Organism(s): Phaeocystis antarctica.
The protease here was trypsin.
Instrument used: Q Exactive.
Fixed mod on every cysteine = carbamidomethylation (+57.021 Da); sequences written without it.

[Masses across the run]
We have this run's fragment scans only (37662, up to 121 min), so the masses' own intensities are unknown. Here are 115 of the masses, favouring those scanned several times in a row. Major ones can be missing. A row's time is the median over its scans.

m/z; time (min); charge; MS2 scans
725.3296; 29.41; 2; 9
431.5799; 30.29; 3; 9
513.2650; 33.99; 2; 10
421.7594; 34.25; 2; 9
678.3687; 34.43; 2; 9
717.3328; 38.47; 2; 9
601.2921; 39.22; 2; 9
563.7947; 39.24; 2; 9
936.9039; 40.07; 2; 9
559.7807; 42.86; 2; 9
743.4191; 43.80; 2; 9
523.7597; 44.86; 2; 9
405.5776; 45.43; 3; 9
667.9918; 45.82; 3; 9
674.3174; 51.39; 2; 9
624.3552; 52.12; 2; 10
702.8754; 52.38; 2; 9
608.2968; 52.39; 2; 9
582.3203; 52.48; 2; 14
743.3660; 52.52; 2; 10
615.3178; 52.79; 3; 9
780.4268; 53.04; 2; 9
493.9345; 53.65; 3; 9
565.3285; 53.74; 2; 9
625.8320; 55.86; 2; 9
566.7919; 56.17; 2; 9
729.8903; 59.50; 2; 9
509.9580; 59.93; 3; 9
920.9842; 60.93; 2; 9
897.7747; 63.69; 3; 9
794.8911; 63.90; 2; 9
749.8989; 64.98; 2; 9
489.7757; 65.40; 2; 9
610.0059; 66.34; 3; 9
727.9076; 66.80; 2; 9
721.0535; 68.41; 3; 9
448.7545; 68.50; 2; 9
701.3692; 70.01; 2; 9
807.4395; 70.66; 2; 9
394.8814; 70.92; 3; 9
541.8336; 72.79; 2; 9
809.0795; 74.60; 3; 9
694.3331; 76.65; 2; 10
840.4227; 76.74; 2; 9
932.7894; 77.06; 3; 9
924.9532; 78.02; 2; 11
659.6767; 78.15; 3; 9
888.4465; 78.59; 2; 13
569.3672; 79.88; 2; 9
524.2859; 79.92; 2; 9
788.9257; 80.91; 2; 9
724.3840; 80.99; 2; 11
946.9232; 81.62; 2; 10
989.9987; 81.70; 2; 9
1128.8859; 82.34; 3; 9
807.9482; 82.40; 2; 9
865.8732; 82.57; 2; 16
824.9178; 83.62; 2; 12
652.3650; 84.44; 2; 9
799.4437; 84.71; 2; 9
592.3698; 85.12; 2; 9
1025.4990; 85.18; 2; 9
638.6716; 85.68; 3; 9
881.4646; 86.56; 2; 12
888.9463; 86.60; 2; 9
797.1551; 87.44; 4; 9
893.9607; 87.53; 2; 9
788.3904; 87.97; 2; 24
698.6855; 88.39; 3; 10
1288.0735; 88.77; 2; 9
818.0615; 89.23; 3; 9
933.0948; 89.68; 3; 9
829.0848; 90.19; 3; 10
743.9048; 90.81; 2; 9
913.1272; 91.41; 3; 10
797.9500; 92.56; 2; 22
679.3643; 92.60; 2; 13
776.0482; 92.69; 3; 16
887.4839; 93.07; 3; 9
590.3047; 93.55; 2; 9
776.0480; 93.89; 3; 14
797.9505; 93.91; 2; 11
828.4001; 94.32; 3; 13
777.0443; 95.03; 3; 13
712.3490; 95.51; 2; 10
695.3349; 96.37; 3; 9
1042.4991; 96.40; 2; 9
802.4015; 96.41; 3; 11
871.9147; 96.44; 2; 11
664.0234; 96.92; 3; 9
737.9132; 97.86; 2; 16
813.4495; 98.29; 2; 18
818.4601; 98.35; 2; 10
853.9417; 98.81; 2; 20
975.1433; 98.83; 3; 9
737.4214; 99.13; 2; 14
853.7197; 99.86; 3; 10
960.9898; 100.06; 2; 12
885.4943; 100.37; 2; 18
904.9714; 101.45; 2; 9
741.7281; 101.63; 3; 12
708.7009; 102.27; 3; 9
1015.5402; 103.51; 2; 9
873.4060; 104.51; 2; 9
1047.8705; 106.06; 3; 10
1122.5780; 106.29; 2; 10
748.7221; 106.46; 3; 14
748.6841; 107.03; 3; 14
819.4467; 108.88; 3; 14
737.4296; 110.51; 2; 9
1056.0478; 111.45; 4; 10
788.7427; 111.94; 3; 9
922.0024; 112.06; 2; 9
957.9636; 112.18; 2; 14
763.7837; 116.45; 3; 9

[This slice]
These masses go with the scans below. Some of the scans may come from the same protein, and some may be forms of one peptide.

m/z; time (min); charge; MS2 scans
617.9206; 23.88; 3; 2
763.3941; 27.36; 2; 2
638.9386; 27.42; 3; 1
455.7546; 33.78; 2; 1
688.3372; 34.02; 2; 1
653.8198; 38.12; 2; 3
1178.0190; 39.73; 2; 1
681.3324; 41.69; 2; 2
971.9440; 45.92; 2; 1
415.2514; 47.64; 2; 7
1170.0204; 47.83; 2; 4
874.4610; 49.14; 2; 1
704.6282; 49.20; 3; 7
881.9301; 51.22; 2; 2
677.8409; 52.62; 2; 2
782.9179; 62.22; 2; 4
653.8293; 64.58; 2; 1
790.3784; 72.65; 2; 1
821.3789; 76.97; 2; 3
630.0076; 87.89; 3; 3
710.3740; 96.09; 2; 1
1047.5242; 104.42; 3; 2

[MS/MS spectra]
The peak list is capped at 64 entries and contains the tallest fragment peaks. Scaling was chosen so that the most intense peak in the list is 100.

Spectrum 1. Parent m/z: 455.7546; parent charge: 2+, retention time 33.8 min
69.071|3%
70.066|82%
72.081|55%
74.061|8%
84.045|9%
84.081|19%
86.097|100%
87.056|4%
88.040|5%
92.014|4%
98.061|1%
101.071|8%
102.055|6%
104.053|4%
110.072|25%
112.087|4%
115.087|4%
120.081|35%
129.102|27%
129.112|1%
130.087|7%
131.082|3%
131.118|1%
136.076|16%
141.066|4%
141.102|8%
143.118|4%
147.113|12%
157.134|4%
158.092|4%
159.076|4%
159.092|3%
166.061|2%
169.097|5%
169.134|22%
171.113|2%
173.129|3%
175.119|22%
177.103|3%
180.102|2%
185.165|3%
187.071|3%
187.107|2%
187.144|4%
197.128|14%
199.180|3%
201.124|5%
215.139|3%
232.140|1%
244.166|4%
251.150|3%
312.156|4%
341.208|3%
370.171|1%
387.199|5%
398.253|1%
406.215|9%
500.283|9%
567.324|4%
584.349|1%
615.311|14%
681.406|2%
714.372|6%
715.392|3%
Top candidate: VPVDLPDR - 99%
Source protein: AAA+ ATPase domain-containing protein (PANT1444_LOCUS8051, A0A7S0HLB4)
Assignments:
* 70.07 = immonium P
* 72.08 = immonium V
* 86.10 = immonium L/I
* 88.04 = immonium D
* 112.09 = immonium R-NH3
* 129.11 = immonium R
* 158.09 = y1-NH3
* 169.13 = a2
* 175.12 = y1
* 197.13 = b2
* 312.16 = internal PVD
* 370.17 = y3-NH3
* 387.20 = y3
* 406.22 = y7 2+
* 500.28 = y4
* 615.31 = y5
* 714.37 = y6

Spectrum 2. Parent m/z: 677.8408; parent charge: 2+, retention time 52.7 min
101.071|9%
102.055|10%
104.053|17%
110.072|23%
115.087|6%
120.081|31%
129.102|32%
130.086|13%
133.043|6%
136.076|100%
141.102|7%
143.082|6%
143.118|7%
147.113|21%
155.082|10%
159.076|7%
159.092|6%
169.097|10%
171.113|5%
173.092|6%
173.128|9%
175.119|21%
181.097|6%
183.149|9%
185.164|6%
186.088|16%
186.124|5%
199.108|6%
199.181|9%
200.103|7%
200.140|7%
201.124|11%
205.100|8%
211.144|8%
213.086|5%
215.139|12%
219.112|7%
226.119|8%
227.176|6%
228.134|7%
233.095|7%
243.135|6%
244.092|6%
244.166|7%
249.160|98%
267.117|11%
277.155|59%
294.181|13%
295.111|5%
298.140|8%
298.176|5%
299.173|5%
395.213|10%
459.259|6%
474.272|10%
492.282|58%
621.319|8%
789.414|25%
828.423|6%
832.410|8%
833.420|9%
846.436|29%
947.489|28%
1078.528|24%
Top candidate: IYMTGPAEPTFK - 99%
Source protein: diaminopimelate epimerase (PANT1444_LOCUS12399, A0A7S0ETS4)
Assignments:
* 102.06 = immonium E
* 104.05 = immonium M
* 120.08 = immonium F
* 129.10 = y1-H2O
* 130.09 = y1-NH3
* 136.08 = immonium Y
* 141.10 = internal PA-CO
* 147.11 = y1
* 155.08 = internal GP
* 159.08 = internal TG
* 169.10 = internal PA
* 171.11 = internal PT-CO
* 181.10 = internal PT-H2O
* 199.11 = internal PT
* 205.10 = internal MT-CO
* 226.12 = internal GPA
* 233.10 = internal MT
* 249.16 = a2
* 267.12 = internal YM-CO
* 277.16 = b2
* 294.18 = y2
* 295.11 = internal YM
* 298.14 = internal PAE
* 395.21 = y7 2+
* 474.27 = y4-H2O
* 492.28 = y4
* 621.32 = y5
* 789.41 = y7
* 828.42 = y8-H2O
* 846.44 = y8
* 947.49 = y9
* 1078.53 = y10

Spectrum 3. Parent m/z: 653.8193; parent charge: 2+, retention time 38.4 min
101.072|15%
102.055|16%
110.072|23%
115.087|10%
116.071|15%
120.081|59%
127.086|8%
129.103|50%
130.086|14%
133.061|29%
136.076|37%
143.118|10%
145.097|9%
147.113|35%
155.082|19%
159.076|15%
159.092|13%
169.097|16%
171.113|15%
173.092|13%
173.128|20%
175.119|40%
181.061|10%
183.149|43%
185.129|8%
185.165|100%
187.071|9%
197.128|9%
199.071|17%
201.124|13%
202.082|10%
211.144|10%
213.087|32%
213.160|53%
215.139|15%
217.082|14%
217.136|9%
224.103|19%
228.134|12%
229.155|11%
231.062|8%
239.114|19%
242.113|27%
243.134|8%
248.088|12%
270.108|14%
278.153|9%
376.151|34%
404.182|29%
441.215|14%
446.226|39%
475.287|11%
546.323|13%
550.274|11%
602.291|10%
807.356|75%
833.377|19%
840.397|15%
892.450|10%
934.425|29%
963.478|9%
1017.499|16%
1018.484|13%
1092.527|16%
Top candidate: ATSITGGSWPSDK - 90%
Source protein: phosphatidyl-N-methylethanolamine N-methyltransferase (PANT1444_LOCUS20514, A0A7S0NFJ8)
Assignments:
* 129.10 = y1-H2O
* 130.09 = y1-NH3
* 145.10 = a2
* 147.11 = y1
* 155.08 = b2-H2O
* 159.09 = immonium W
* 173.09 = b2
* 242.11 = b3-H2O
* 446.23 = y4
* 833.38 = y8
* 934.43 = y9

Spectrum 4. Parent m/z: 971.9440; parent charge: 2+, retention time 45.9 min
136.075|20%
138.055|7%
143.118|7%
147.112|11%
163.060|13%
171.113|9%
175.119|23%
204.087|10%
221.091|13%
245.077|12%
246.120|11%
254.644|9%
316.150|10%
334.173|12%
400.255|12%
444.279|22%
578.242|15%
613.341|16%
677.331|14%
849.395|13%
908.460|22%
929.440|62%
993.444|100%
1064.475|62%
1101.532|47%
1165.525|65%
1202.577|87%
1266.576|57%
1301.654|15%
Top candidate: YGIEDVTTAGSGDM(ox)QQVR - 99%
Source protein: AAA+ ATPase domain-containing protein (PANT1444_LOCUS8051, A0A7S0HLB4)
Assignments:
* 136.08 = immonium Y
* 143.12 = internal GI-CO
* 171.11 = internal GI
* 175.12 = y1
* 221.09 = b2
* 245.08 = internal ED
* 316.15 = internal DVT
* 334.17 = b3
* 578.24 = b5
* 613.34 = y5-CH4SO
* 677.33 = y5
* 849.40 = y7
* 929.44 = y9-CH4SO
* 993.44 = y9
* 1064.48 = y10
* 1101.53 = y11-CH4SO
* 1165.53 = y11
* 1202.58 = y12-CH4SO
* 1266.58 = y12

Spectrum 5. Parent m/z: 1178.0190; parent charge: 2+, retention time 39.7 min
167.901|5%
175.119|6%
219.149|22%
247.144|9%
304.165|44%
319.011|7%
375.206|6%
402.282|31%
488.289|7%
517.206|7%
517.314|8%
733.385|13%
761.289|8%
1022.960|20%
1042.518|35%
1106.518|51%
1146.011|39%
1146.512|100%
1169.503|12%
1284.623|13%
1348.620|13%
Top candidate: FVGLACDEDNQPEM(ox)SEDRVK - 90%
Source protein: Flavodoxin-like domain-containing protein (PANT1444_LOCUS19329, A0A6T7TZC0)
Assignments:
* 219.15 = a2
* 247.14 = b2
* 304.17 = b3
* 402.28 = y3
* 488.29 = b5
* 517.31 = y4
* 733.39 = y6
* 1042.52 = y9-CH4SO
* 1106.52 = y9
* 1146.01 = p-CH4SO 2+
* 1146.51 = p-CH4SO 2+ 13C
* 1169.50 = p-NH3 2+
* 1284.62 = y11-CH4SO
* 1348.62 = y11

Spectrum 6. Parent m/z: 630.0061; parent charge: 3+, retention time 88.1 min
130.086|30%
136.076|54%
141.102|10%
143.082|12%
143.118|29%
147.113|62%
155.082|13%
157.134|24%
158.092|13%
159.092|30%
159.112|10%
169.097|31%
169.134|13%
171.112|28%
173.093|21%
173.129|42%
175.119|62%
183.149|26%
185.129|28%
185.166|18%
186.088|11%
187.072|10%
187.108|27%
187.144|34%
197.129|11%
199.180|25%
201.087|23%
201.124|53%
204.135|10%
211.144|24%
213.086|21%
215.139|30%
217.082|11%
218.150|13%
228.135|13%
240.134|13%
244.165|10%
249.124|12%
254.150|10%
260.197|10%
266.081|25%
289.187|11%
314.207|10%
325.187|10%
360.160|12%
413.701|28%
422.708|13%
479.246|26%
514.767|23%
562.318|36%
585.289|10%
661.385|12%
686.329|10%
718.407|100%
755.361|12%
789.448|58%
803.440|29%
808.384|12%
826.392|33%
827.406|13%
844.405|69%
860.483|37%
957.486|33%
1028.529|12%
Top candidate: TPASTIDSALAAAGVTTAAAK - 95%
Source protein: Uncharacterized protein (PANT1444_LOCUS11080, A0A7S0EQ53)
Assignments:
* 130.09 = y1-NH3
* 147.11 = y1
* 171.11 = a2
* 201.12 = y2-NH3
* 218.15 = y2
* 228.14 = internal AGV
* 289.19 = y3
* 562.32 = y6
* 585.29 = internal PASTID
* 661.39 = y7
* 686.33 = b7
* 718.41 = y8
* 755.36 = b8-H2O
* 789.45 = y9
* 826.39 = b9-H2O
* 844.41 = b9
* 860.48 = y10
* 957.49 = b10
* 1028.53 = b11

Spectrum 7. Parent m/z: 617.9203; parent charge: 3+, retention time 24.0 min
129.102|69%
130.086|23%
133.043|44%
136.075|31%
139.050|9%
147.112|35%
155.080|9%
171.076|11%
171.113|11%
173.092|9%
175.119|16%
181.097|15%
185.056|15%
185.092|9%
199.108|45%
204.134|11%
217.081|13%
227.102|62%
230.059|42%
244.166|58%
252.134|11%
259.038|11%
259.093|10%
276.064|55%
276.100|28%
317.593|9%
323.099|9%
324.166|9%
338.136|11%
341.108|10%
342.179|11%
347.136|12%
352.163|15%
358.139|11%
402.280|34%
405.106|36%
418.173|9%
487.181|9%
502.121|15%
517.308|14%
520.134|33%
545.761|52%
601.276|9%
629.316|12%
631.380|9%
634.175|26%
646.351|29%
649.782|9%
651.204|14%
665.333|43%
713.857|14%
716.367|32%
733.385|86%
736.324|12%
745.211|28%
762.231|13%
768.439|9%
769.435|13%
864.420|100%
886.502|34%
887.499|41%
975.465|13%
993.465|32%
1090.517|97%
Compared with scan 5, the neutral mass is about 503.28 Da lighter. The peaks in common include that scan's y3, y4 and y6.
Top candidate: CDEDNQPEMSEDRVK - 99%
Source protein: Flavodoxin-like domain-containing protein (PANT1444_LOCUS19329, A0A6T7TZC0)
Assignments:
* 129.10 = y1-H2O
* 130.09 = y1-NH3
* 133.04 = a1
* 147.11 = y1
* 199.11 = internal PE-CO
* 217.08 = internal SE
* 227.10 = internal PE
* 276.06 = b2
* 402.28 = y3
* 405.11 = b3
* 502.12 = b4-H2O
* 517.31 = y4
* 520.13 = b4
* 545.76 = y9 2+
* 601.28 = y10-NH3 2+
* 634.18 = b5
* 646.35 = y5
* 733.39 = y6
* 745.21 = b6-NH3
* 762.23 = b6
* 864.42 = y7
* 993.47 = y8
* 1090.52 = y9

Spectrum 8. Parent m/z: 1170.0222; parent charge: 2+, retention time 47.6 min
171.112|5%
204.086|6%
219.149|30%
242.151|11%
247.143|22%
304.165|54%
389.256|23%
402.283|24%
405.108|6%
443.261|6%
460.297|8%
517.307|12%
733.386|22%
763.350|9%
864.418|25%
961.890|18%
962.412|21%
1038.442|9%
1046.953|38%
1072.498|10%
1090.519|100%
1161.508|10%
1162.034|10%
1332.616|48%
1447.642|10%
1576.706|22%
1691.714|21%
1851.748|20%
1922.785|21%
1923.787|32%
Compared with scan 5, the neutral mass is about 15.99 Da lighter. Shared peaks include scan 5's b2, b3, y3, y4 and y6. Shifted by that mass: that scan's y9 to 1090.52, y11 to 1332.62.
Top candidate: FVGLACDEDNQPEMSEDRVK - 99%
Source protein: Flavodoxin-like domain-containing protein (PANT1444_LOCUS19329, A0A6T7TZC0)
Assignments:
* 171.11 = internal GL
* 219.15 = a2
* 242.15 = internal GLA
* 247.14 = b2
* 304.17 = b3
* 402.28 = y3
* 405.11 = internal CDE
* 517.31 = y4
* 733.39 = y6
* 763.35 = b7
* 864.42 = y7
* 961.89 = y16 2+
* 1038.44 = b18-H2O 2+
* 1046.95 = y18 2+
* 1072.50 = y9-H2O
* 1090.52 = y9
* 1161.51 = p-NH3 2+
* 1332.62 = y11
* 1447.64 = y12
* 1576.71 = y13
* 1691.71 = y14
* 1851.75 = y15
* 1922.79 = y16
* 1923.79 = y16 13C

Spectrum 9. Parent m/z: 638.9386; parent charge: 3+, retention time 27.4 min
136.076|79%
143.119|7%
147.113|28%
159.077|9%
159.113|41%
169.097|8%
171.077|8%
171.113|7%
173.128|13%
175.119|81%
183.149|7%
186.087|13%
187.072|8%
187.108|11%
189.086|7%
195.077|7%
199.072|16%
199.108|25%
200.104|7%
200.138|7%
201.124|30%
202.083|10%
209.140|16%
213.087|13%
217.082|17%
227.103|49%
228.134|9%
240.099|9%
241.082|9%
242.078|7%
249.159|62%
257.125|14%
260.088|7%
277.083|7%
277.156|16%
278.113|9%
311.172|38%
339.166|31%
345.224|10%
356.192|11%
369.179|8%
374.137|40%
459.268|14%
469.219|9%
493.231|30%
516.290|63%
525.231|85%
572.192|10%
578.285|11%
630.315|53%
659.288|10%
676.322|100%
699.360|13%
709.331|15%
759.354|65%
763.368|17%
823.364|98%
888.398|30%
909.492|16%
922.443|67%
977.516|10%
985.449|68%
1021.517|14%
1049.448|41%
Top candidate: IYNSDGSEPEM(ox)CGNGIR - 99%
Source protein: diaminopimelate epimerase (PANT1444_LOCUS12399, A0A7S0ETS4)
Assignments:
* 136.08 = immonium Y
* 175.12 = y1
* 242.08 = internal SDG-H2O
* 249.16 = a2
* 260.09 = internal SDG
* 277.16 = b2
* 345.22 = y3
* 374.14 = internal PEM(ox)
* 459.27 = y4
* 493.23 = y9-CH4SO 2+
* 516.29 = y5
* 525.23 = y9 2+
* 659.29 = y6-NH3
* 676.32 = y6
* 759.35 = y7-CH4SO
* 823.36 = y7
* 888.40 = y8-CH4SO
* 985.45 = y9-CH4SO
* 1049.45 = y9

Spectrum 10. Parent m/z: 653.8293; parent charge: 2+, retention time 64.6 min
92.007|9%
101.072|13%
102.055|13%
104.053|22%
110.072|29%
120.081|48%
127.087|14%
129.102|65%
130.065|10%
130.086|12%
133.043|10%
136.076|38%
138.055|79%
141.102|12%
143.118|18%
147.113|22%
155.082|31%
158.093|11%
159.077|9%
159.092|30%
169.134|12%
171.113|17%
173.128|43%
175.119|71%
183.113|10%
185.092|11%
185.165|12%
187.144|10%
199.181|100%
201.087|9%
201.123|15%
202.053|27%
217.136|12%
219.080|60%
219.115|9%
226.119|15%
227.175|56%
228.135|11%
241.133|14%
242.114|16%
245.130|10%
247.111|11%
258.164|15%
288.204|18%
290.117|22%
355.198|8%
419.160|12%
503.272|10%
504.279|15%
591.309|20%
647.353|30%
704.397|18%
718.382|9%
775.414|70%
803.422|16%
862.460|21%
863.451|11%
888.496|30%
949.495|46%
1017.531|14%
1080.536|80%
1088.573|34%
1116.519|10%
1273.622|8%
Top candidate: AM(ox)AELGAPFLDR - 99%
Source protein: NADH:quinone oxidoreductase/Mrp antiporter transmembrane domain-containing protein (PANT1444_LOCUS1228, A0A7S0HC62)
Assignments:
* 102.06 = immonium E
* 104.05 = immonium M
* 120.08 = immonium F
* 155.08 = b2-CH4SO
* 158.09 = y1-NH3
* 175.12 = y1
* 219.08 = b2
* 226.12 = b3-CH4SO
* 290.12 = b3
* 419.16 = b4
* 647.35 = y5
* 718.38 = y6
* 775.41 = y7
* 888.50 = y8
* 1017.53 = y9
* 1088.57 = y10
Probably co-isolated: IIMSSALSSELR (2+), giving b2 227.18, y2 288.20, y4 504.28, y5 591.31, y6 704.40, y8 862.46, y9 949.50, y10 1080.54

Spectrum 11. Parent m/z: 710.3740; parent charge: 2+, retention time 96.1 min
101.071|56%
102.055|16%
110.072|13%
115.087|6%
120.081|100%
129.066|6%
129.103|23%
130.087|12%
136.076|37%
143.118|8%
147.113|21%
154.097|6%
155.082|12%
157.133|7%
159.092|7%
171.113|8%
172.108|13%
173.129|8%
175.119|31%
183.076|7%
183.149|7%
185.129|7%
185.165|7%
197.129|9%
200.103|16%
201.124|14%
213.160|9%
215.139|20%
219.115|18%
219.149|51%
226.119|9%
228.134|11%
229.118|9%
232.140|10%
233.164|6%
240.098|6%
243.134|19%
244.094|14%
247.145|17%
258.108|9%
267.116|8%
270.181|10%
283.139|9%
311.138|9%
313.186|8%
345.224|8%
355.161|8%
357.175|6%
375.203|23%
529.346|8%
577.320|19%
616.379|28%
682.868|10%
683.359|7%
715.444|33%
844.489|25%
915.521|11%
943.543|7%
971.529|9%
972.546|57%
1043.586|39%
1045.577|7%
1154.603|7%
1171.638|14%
Top candidate: LESM(ox)DILNDLLK - 90%
Source protein: HEAT repeat-containing protein 1 (PANT1444_LOCUS11801, A0A7S0EU63)
Assignments:
* 102.06 = immonium E
* 129.10 = y1-H2O
* 130.09 = y1-NH3
* 147.11 = y1
* 215.14 = a2
* 243.13 = b2
* 715.44 = y6
* 943.54 = y8

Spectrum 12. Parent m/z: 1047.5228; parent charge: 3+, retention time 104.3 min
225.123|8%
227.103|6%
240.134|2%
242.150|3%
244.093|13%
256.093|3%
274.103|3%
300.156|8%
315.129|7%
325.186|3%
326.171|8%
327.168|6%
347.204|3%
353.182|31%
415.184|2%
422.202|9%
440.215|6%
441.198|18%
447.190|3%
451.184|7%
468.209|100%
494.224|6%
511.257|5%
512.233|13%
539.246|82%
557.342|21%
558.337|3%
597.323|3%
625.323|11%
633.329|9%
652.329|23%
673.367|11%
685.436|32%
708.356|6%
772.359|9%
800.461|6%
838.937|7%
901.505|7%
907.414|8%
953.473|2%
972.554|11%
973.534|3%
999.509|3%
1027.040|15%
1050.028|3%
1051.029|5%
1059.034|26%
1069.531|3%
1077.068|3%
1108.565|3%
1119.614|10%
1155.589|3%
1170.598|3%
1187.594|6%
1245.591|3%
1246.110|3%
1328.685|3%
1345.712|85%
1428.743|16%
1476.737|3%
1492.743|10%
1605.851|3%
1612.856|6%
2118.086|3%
Top candidate: unidentified

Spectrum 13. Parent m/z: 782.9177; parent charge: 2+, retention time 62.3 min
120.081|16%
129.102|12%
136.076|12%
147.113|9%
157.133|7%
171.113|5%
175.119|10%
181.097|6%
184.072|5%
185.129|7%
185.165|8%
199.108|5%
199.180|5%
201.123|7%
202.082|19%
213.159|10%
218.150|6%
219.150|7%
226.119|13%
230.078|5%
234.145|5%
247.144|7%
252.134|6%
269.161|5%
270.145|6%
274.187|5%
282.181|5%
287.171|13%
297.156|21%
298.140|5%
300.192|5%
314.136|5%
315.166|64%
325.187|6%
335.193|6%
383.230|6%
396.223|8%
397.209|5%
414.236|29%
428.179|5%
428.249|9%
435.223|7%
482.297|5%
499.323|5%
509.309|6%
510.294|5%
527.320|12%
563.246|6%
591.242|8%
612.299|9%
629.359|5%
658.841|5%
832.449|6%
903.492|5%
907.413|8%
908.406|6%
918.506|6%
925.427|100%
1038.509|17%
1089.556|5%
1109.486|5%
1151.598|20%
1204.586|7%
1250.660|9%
Top candidate: NSLVLIPSENYTSK - 99%
Source protein: Serine hydroxymethyltransferase (PANT1444_LOCUS937, A0A7S0H645)
Assignments:
* 129.10 = y1-H2O
* 136.08 = immonium Y
* 147.11 = y1
* 184.07 = b2-H2O
* 185.17 = internal LV-CO
* 201.12 = internal SL
* 202.08 = b2
* 213.16 = internal LV
* 234.15 = y2
* 282.18 = internal SLV-H2O
* 287.17 = a3
* 297.16 = b3-H2O
* 298.14 = b3-NH3
* 300.19 = internal SLV
* 314.14 = internal PSE
* 315.17 = b3
* 335.19 = y3
* 396.22 = b4-H2O
* 397.21 = b4-NH3
* 414.24 = b4
* 428.18 = internal PSEN
* 499.32 = a5
* 509.31 = b5-H2O
* 510.29 = b5-NH3
* 527.32 = b5
* 591.24 = internal PSENY
* 612.30 = y5
* 907.41 = y8-H2O
* 908.41 = y8-NH3
* 925.43 = y8
* 1038.51 = y9
* 1151.60 = y10
* 1250.66 = y11

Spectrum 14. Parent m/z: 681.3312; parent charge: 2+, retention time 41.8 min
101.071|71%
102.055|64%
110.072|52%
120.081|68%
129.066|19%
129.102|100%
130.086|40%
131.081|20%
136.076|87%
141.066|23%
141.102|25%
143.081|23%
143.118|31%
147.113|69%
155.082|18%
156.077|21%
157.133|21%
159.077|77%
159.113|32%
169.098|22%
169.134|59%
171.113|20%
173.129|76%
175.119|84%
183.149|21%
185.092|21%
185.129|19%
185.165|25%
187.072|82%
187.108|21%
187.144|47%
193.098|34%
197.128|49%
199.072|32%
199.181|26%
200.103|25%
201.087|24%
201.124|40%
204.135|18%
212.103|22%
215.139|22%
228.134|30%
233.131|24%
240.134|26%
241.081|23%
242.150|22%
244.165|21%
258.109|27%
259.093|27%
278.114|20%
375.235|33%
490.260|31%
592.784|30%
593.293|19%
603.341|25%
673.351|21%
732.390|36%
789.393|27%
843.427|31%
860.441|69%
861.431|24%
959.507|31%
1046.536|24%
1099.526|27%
Top candidate: GEESVQELDLSR - 99%
Source protein: FHA domain-containing protein (PANT1444_LOCUS1721, A0A7S0HCU6)
Assignments:
* 101.07 = immonium Q
* 102.06 = immonium E
* 159.08 = a2
* 175.12 = y1
* 187.07 = b2
* 375.24 = y3
* 490.26 = y4
* 603.34 = y5
* 732.39 = y6
* 843.43 = y7-NH3
* 860.44 = y7
* 959.51 = y8
* 1046.54 = y9

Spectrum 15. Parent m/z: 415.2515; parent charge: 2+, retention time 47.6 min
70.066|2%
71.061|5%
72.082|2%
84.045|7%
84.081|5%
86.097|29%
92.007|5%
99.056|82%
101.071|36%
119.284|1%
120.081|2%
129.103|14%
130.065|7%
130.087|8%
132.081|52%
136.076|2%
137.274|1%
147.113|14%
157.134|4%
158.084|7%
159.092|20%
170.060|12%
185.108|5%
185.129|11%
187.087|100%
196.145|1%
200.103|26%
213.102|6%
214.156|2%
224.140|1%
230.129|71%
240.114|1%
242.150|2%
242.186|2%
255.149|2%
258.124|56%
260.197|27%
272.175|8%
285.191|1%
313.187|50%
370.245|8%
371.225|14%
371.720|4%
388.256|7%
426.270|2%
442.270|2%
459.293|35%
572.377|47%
Top candidate: AWIAQIK - 99%
Source protein: Flavodoxin-like domain-containing protein (PANT1444_LOCUS19329, A0A6T7TZC0)
Assignments:
* 84.05 = immonium Q-NH3
* 84.08 = immonium K-NH3
* 86.10 = immonium L/I
* 101.07 = immonium Q
* 129.10 = y1-H2O
* 130.09 = y1-NH3
* 147.11 = y1
* 157.13 = internal IA-CO
* 159.09 = immonium W
* 185.13 = internal IA
* 200.10 = internal AQ
* 214.16 = internal QI-CO
* 230.13 = a2
* 240.11 = b2-H2O
* 242.15 = internal QI
* 242.19 = y2-H2O
* 258.12 = b2
* 260.20 = y2
* 313.19 = internal IAQ
* 370.25 = y3-H2O
* 371.23 = y3-NH3
* 388.26 = y3
* 426.27 = internal IAQI
* 442.27 = y4-NH3
* 459.29 = y4
* 572.38 = y5

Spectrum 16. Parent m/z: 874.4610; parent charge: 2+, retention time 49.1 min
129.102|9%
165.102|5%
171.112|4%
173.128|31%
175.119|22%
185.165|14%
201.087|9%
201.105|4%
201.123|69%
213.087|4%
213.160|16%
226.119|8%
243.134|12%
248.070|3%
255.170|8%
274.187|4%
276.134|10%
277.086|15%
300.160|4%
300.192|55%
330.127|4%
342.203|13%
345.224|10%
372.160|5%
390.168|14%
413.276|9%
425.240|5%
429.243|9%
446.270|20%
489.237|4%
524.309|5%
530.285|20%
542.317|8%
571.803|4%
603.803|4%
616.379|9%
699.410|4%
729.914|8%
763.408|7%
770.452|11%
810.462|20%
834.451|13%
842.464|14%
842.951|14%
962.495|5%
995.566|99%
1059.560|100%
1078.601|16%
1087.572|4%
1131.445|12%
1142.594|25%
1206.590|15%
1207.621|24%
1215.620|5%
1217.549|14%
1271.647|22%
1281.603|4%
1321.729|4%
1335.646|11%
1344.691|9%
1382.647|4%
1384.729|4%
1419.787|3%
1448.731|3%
Top candidate: TVVLEM(ox)PQAM(ox)AVTAVR - 99%
Source protein: HEAT repeat-containing protein 1 (PANT1444_LOCUS11801, A0A7S0EU63)
Assignments:
* 171.11 = internal AV
* 173.13 = a2
* 175.12 = y1
* 185.17 = internal VL-CO
* 201.12 = b2
* 213.16 = internal VL
* 226.12 = internal PQ
* 243.13 = internal LE
* 274.19 = y2
* 277.09 = internal EM(ox)
* 300.19 = b3
* 342.20 = internal VLE
* 345.22 = y3
* 372.16 = internal LEM(ox)-H2O
* 390.17 = internal LEM(ox)
* 413.28 = b4
* 429.24 = y4-NH3
* 446.27 = y4
* 489.24 = internal VLEM(ox)
* 524.31 = b5-H2O
* 530.29 = y10 2+
* 542.32 = b5
* 571.80 = y11-CH4SO 2+
* 603.80 = y11 2+
* 616.38 = y6
* 699.41 = y7-CH4SO
* 763.41 = y7
* 770.45 = y8-CH4SO
* 834.45 = y8
* 842.46 = p-CH4SO 2+
* 995.57 = y10-CH4SO
* 1059.56 = y10
* 1142.59 = y11-CH4SO
* 1206.59 = y11
* 1271.65 = y12-CH4SO
* 1335.65 = y12
* 1384.73 = y13-CH4SO
* 1448.73 = y13

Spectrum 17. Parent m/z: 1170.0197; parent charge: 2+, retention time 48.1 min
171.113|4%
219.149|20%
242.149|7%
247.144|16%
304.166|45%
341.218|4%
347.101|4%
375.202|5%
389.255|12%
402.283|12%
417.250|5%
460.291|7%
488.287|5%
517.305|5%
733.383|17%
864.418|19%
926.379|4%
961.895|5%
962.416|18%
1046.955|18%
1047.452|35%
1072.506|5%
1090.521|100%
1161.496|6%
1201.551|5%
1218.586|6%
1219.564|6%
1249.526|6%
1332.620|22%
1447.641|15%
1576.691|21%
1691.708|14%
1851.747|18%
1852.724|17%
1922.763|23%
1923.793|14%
The same precursor as scan 8. Shared peaks include that scan's y11, y12, y13, y14, y15, y16, y16 2+ and y18 2+.
Top candidate: FVGLACDEDNQPEMSEDRVK - 99%
Source protein: Flavodoxin-like domain-containing protein (PANT1444_LOCUS19329, A0A6T7TZC0)
Assignments:
* 171.11 = internal GL
* 219.15 = a2
* 242.15 = internal GLA
* 247.14 = b2
* 304.17 = b3
* 341.22 = internal VGLA
* 347.10 = internal ACD
* 389.26 = a4
* 402.28 = y3
* 417.25 = b4
* 460.29 = a5
* 488.29 = b5
* 517.31 = y4
* 733.38 = y6
* 864.42 = y7
* 926.38 = y15 2+
* 961.90 = y16 2+
* 1046.96 = y18 2+
* 1047.45 = y18 2+ 13C
* 1072.51 = y9-H2O
* 1090.52 = y9
* 1161.50 = p-NH3 2+
* 1201.55 = y10-NH3
* 1218.59 = y10
* 1249.53 = b11
* 1332.62 = y11
* 1447.64 = y12
* 1576.69 = y13
* 1691.71 = y14
* 1851.75 = y15
* 1922.76 = y16

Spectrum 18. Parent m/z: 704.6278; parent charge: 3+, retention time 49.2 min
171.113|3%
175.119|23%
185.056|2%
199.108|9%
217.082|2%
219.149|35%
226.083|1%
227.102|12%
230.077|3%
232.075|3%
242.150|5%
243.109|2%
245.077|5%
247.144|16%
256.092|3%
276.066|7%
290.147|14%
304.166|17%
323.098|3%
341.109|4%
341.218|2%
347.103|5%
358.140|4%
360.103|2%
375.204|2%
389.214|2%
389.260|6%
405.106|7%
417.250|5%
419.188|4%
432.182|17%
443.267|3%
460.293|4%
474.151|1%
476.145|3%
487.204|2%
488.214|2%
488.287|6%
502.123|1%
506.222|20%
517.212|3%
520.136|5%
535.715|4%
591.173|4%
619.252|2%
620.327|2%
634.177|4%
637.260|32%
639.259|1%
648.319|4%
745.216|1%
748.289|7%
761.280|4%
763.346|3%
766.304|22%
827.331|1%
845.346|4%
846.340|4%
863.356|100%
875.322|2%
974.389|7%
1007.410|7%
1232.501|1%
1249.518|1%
Against scan 17, this peptide measures about 227.16 Da lighter. Shared peaks include that scan's b2, b3, b4, b5 and b11. Shifted by that mass: scan 17's y3 to 175.12 (y1 here), y4 to 290.15 (y2 here), y6 to 506.22 (y4 here), y7 to 637.26 (y5 here), y9 to 863.36 (y7 here).
Top candidate: FVGLACDEDNQPEMSEDR - 99%
Source protein: Flavodoxin-like domain-containing protein (PANT1444_LOCUS19329, A0A6T7TZC0)
Assignments:
* 171.11 = internal GL
* 175.12 = y1
* 199.11 = internal PE-CO
* 217.08 = internal SE
* 219.15 = a2
* 227.10 = internal PE
* 230.08 = internal DN
* 232.08 = internal AC
* 242.15 = internal GLA
* 243.11 = internal NQ
* 245.08 = internal DE
* 247.14 = b2
* 276.07 = internal CD
* 290.15 = y2
* 304.17 = b3
* 341.22 = internal VGLA
* 347.10 = internal ACD
* 360.10 = internal DED
* 405.11 = internal CDE
* 417.25 = b4
* 419.19 = y3
* 432.18 = y7 2+
* 460.29 = a5
* 476.15 = internal ACDE
* 487.20 = y8-H2O 2+
* 488.21 = y4-H2O
* 488.29 = b5
* 506.22 = y4
* 520.14 = internal CDED
* 619.25 = y5-H2O
* 620.33 = a6
* 637.26 = y5
* 648.32 = b6
* 748.29 = y6-H2O
* 763.35 = b7
* 766.30 = y6
* 845.35 = y7-H2O
* 863.36 = y7
* 974.39 = y8-NH3
* 1007.41 = b9
* 1232.50 = b11-NH3
* 1249.52 = b11

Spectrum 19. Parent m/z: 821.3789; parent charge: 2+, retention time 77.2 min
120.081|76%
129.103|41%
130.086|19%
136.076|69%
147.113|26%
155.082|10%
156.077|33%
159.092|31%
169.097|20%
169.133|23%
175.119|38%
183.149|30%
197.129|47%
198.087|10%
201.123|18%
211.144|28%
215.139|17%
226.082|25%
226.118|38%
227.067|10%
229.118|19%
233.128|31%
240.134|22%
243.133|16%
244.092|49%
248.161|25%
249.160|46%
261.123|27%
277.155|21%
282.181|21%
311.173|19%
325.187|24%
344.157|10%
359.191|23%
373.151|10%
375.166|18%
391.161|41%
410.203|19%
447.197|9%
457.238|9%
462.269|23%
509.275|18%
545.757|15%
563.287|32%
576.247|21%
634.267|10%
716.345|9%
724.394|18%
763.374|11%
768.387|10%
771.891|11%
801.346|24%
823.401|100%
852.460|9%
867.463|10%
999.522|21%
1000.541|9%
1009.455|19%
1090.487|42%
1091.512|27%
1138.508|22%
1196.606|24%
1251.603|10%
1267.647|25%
Top candidate: unknown

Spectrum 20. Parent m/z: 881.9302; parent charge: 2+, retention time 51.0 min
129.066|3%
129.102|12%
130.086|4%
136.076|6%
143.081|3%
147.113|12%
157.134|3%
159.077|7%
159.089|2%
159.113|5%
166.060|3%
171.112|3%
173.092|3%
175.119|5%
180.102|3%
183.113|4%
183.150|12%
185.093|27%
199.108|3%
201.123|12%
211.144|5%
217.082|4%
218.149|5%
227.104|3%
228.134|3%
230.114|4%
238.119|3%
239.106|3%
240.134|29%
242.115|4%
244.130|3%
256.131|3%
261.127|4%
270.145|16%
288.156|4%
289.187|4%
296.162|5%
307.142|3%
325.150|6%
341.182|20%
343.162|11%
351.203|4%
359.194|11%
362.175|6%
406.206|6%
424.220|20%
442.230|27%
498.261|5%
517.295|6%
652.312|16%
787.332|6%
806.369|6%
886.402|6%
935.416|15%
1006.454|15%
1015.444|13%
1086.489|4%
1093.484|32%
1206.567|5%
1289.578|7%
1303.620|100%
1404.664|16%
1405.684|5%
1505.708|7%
Top candidate: ASVTTPLSAECEVEAAK - 99%
Source protein: Peptidylprolyl isomerase (PANT1444_LOCUS20135, A0A7S0NF87)
Assignments:
* 129.10 = y1-H2O
* 130.09 = y1-NH3
* 143.08 = internal AA
* 147.11 = y1
* 159.08 = b2
* 171.11 = internal TP-CO
* 183.15 = internal PL-CO
* 199.11 = internal TP
* 201.12 = y2-NH3
* 211.14 = internal PL
* 218.15 = y2
* 240.13 = b3-H2O
* 270.15 = internal SVT-H2O
* 288.16 = internal SVT
* 289.19 = y3
* 341.18 = b4-H2O
* 359.19 = b4
* 442.23 = b5-H2O
* 517.30 = y5
* 652.31 = y12 2+
* 806.37 = y7
* 935.42 = y8
* 1006.45 = y9
* 1093.48 = y10
* 1206.57 = y11
* 1303.62 = y12
* 1404.66 = y13
* 1505.71 = y14

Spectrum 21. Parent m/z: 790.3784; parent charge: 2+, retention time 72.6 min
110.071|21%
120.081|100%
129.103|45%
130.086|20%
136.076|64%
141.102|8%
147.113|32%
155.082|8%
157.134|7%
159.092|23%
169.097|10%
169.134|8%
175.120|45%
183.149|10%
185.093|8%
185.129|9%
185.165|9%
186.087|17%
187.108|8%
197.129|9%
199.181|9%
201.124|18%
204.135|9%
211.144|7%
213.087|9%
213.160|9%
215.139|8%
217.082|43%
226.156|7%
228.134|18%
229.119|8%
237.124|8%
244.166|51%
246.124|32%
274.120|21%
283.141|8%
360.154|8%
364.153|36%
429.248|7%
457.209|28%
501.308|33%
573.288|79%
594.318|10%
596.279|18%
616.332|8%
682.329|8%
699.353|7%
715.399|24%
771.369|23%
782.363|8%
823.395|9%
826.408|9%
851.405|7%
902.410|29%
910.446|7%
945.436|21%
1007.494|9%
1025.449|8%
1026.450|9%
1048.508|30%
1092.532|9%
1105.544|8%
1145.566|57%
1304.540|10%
Top candidate: TDFAPPFDAATAMPK - 90%
Source protein: NADH:quinone oxidoreductase/Mrp antiporter transmembrane domain-containing protein (PANT1444_LOCUS1228, A0A7S0HC62)
Assignments:
* 120.08 = immonium F
* 129.10 = y1-H2O
* 130.09 = y1-NH3
* 147.11 = y1
* 217.08 = b2
* 226.16 = y2-H2O
* 244.17 = y2
* 360.15 = internal PFD
* 364.15 = b3
* 457.21 = internal PPFD
* 573.29 = y11 2+
* 682.33 = y13 2+
* 1048.51 = y10
* 1145.57 = y11

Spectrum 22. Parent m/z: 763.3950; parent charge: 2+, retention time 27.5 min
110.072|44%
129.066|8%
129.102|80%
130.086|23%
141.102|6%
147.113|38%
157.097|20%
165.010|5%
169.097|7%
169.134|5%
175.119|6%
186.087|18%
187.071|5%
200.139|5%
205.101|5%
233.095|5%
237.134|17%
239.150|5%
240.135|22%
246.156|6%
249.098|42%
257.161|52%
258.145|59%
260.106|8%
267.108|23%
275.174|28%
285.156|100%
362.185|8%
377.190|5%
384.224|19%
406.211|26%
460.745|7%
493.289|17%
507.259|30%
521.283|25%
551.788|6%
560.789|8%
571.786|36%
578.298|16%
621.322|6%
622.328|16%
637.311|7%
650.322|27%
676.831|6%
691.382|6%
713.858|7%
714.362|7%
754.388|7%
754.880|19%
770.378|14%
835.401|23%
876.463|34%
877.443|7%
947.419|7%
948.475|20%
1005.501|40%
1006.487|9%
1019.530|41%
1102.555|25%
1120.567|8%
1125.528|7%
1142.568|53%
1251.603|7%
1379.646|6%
Top candidate: VGQVHEGQLATMQK - 99%
Source protein: 50S ribosomal protein L35 (PANT1444_LOCUS186, A0A7S0H8E6)
Assignments:
* 110.07 = immonium H
* 129.10 = a2
* 130.09 = y1-NH3
* 147.11 = y1
* 157.10 = b2
* 186.09 = internal GQ
* 187.07 = internal EG
* 205.10 = internal TM-CO
* 233.10 = internal TM
* 237.13 = internal VH
* 249.10 = internal HE-H2O
* 257.16 = a3
* 258.15 = y2-NH3
* 260.11 = internal MQ
* 267.11 = internal HE
* 275.17 = y2
* 285.16 = b3
* 384.22 = b4
* 406.21 = y3
* 493.29 = a5
* 507.26 = y4
* 521.28 = b5
* 551.79 = b11-H2O 2+
* 560.79 = b11 2+
* 571.79 = y10 2+
* 578.30 = y5
* 621.32 = y11 2+
* 622.33 = a6
* 650.32 = b6
* 676.83 = y12-NH3 2+
* 691.38 = y6
* 713.86 = y13 2+
* 714.36 = y13 2+ 13C
* 754.39 = p-H2O 2+
* 754.88 = p-NH3 2+
* 835.40 = b8
* 876.46 = y8
* 948.48 = b9
* 1005.50 = y9
* 1019.53 = b10
* 1102.56 = b11-H2O
* 1120.57 = b11
* 1125.53 = y10-NH3
* 1142.57 = y10
* 1251.60 = b12

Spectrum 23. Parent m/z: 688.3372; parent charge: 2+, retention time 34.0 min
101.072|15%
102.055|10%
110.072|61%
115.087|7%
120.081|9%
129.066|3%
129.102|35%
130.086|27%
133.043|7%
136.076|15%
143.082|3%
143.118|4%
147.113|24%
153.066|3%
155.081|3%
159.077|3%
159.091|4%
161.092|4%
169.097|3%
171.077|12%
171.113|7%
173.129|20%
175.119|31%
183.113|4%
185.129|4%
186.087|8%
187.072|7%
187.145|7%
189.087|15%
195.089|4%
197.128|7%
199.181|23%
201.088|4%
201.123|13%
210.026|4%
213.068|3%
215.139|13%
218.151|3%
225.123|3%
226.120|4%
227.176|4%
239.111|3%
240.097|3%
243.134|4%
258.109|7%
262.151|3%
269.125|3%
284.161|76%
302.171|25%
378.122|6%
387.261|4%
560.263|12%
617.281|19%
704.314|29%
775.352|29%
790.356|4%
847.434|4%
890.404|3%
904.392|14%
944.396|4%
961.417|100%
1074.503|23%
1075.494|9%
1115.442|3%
Top candidate: TSLIGEASGPQCR - 99%
Source protein: NADH dehydrogenase [ubiquinone] flavoprotein 2, mitochondrial (PANT1444_LOCUS21724, A0A7S0I648)
Assignments:
* 101.07 = immonium Q
* 102.06 = immonium E
* 133.04 = immonium C(cam)
* 143.12 = internal IG-CO
* 155.08 = internal GP
* 159.08 = internal AS
* 161.09 = a2
* 171.08 = b2-H2O
* 171.11 = internal IG
* 173.13 = internal SL-CO
* 175.12 = y1
* 183.11 = internal SL-H2O
* 187.07 = internal GE
* 189.09 = b2
* 199.18 = internal LI-CO
* 201.09 = internal EA
* 201.12 = internal SL
* 226.12 = internal PQ
* 227.18 = internal LI
* 240.10 = internal GEA-H2O
* 258.11 = internal GEA
* 284.16 = b3-H2O
* 302.17 = b3
* 560.26 = y4
* 617.28 = y5
* 704.31 = y6
* 775.35 = y7
* 904.39 = y8
* 944.40 = y9-NH3
* 961.42 = y9
* 1074.50 = y10

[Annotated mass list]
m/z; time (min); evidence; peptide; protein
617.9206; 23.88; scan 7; CDEDNQPEMSEDRVK; Flavodoxin-like domain-containing protein (A0A6T7TZC0)
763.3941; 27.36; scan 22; VGQVHEGQLATMQK; 50S ribosomal protein L35 (A0A7S0H8E6)
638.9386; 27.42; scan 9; IYNSDGSEPEM(ox)CGNGIR; diaminopimelate epimerase (A0A7S0ETS4)
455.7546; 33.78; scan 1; VPVDLPDR; AAA+ ATPase domain-containing protein (A0A7S0HLB4)
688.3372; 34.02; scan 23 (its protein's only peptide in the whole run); TSLIGEASGPQCR; NADH dehydrogenase [ubiquinone] flavoprotein 2, mitochondrial (A0A7S0I648) (rests on one peptide)
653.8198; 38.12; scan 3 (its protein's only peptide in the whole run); ATSITGGSWPSDK; phosphatidyl-N-methylethanolamine N-methyltransferase (A0A7S0NFJ8) (rests on one peptide)
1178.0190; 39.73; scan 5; FVGLACDEDNQPEM(ox)SEDRVK; Flavodoxin-like domain-containing protein (A0A6T7TZC0)
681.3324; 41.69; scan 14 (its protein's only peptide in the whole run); GEESVQELDLSR; FHA domain-containing protein (A0A7S0HCU6) (rests on one peptide)
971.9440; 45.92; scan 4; YGIEDVTTAGSGDM(ox)QQVR; AAA+ ATPase domain-containing protein (A0A7S0HLB4)
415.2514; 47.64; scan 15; AWIAQIK; Flavodoxin-like domain-containing protein (A0A6T7TZC0)
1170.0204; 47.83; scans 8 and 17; FVGLACDEDNQPEMSEDRVK; Flavodoxin-like domain-containing protein (A0A6T7TZC0)
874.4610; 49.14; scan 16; TVVLEM(ox)PQAM(ox)AVTAVR; HEAT repeat-containing protein 1 (A0A7S0EU63)
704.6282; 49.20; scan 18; FVGLACDEDNQPEMSEDR; Flavodoxin-like domain-containing protein (A0A6T7TZC0)
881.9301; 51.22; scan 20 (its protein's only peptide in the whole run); ASVTTPLSAECEVEAAK; Peptidylprolyl isomerase (A0A7S0NF87) (rests on one peptide)
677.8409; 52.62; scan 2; IYMTGPAEPTFK; diaminopimelate epimerase (A0A7S0ETS4)
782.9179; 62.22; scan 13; NSLVLIPSENYTSK; Serine hydroxymethyltransferase (A0A7S0H645)
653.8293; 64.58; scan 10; AM(ox)AELGAPFLDR; NADH:quinone oxidoreductase/Mrp antiporter transmembrane domain-containing protein (A0A7S0HC62)
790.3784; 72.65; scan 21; TDFAPPFDAATAMPK; NADH:quinone oxidoreductase/Mrp antiporter transmembrane domain-containing protein (A0A7S0HC62)
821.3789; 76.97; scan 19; no label; -
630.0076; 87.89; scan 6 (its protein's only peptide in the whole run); TPASTIDSALAAAGVTTAAAK; Uncharacterized protein (A0A7S0EQ53) (rests on one peptide)
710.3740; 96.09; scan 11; LESM(ox)DILNDLLK; HEAT repeat-containing protein 1 (A0A7S0EU63)
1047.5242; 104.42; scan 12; no label; -

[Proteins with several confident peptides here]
- Scans 1 and 4: 2 peptides of AAA+ ATPase domain-containing protein (PANT1444_LOCUS8051, A0A7S0HLB4). These scans cover residues 28-35 and 195-212 of its 338 residues.
- Scans 2 and 9: 2 peptides of diaminopimelate epimerase (PANT1444_LOCUS12399, A0A7S0ETS4). These scans cover residues 82-98 and 286-297 of its 303 residues.
- Scans 5, 7, 8, 15, 17 and 18: 4 peptides of Flavodoxin-like domain-containing protein (PANT1444_LOCUS19329, A0A6T7TZC0). These scans cover residues 172-198 of its 204 residues.
- Scans 10 and 21: 2 peptides of NADH:quinone oxidoreductase/Mrp antiporter transmembrane domain-containing protein (PANT1444_LOCUS1228, A0A7S0HC62). These scans cover residues 164-175 and 542-556 of its 1337 residues.
- Scans 11 and 16: 2 peptides of HEAT repeat-containing protein 1 (PANT1444_LOCUS11801, A0A7S0EU63). These scans cover residues 122-137 and 156-167 of its 202 residues.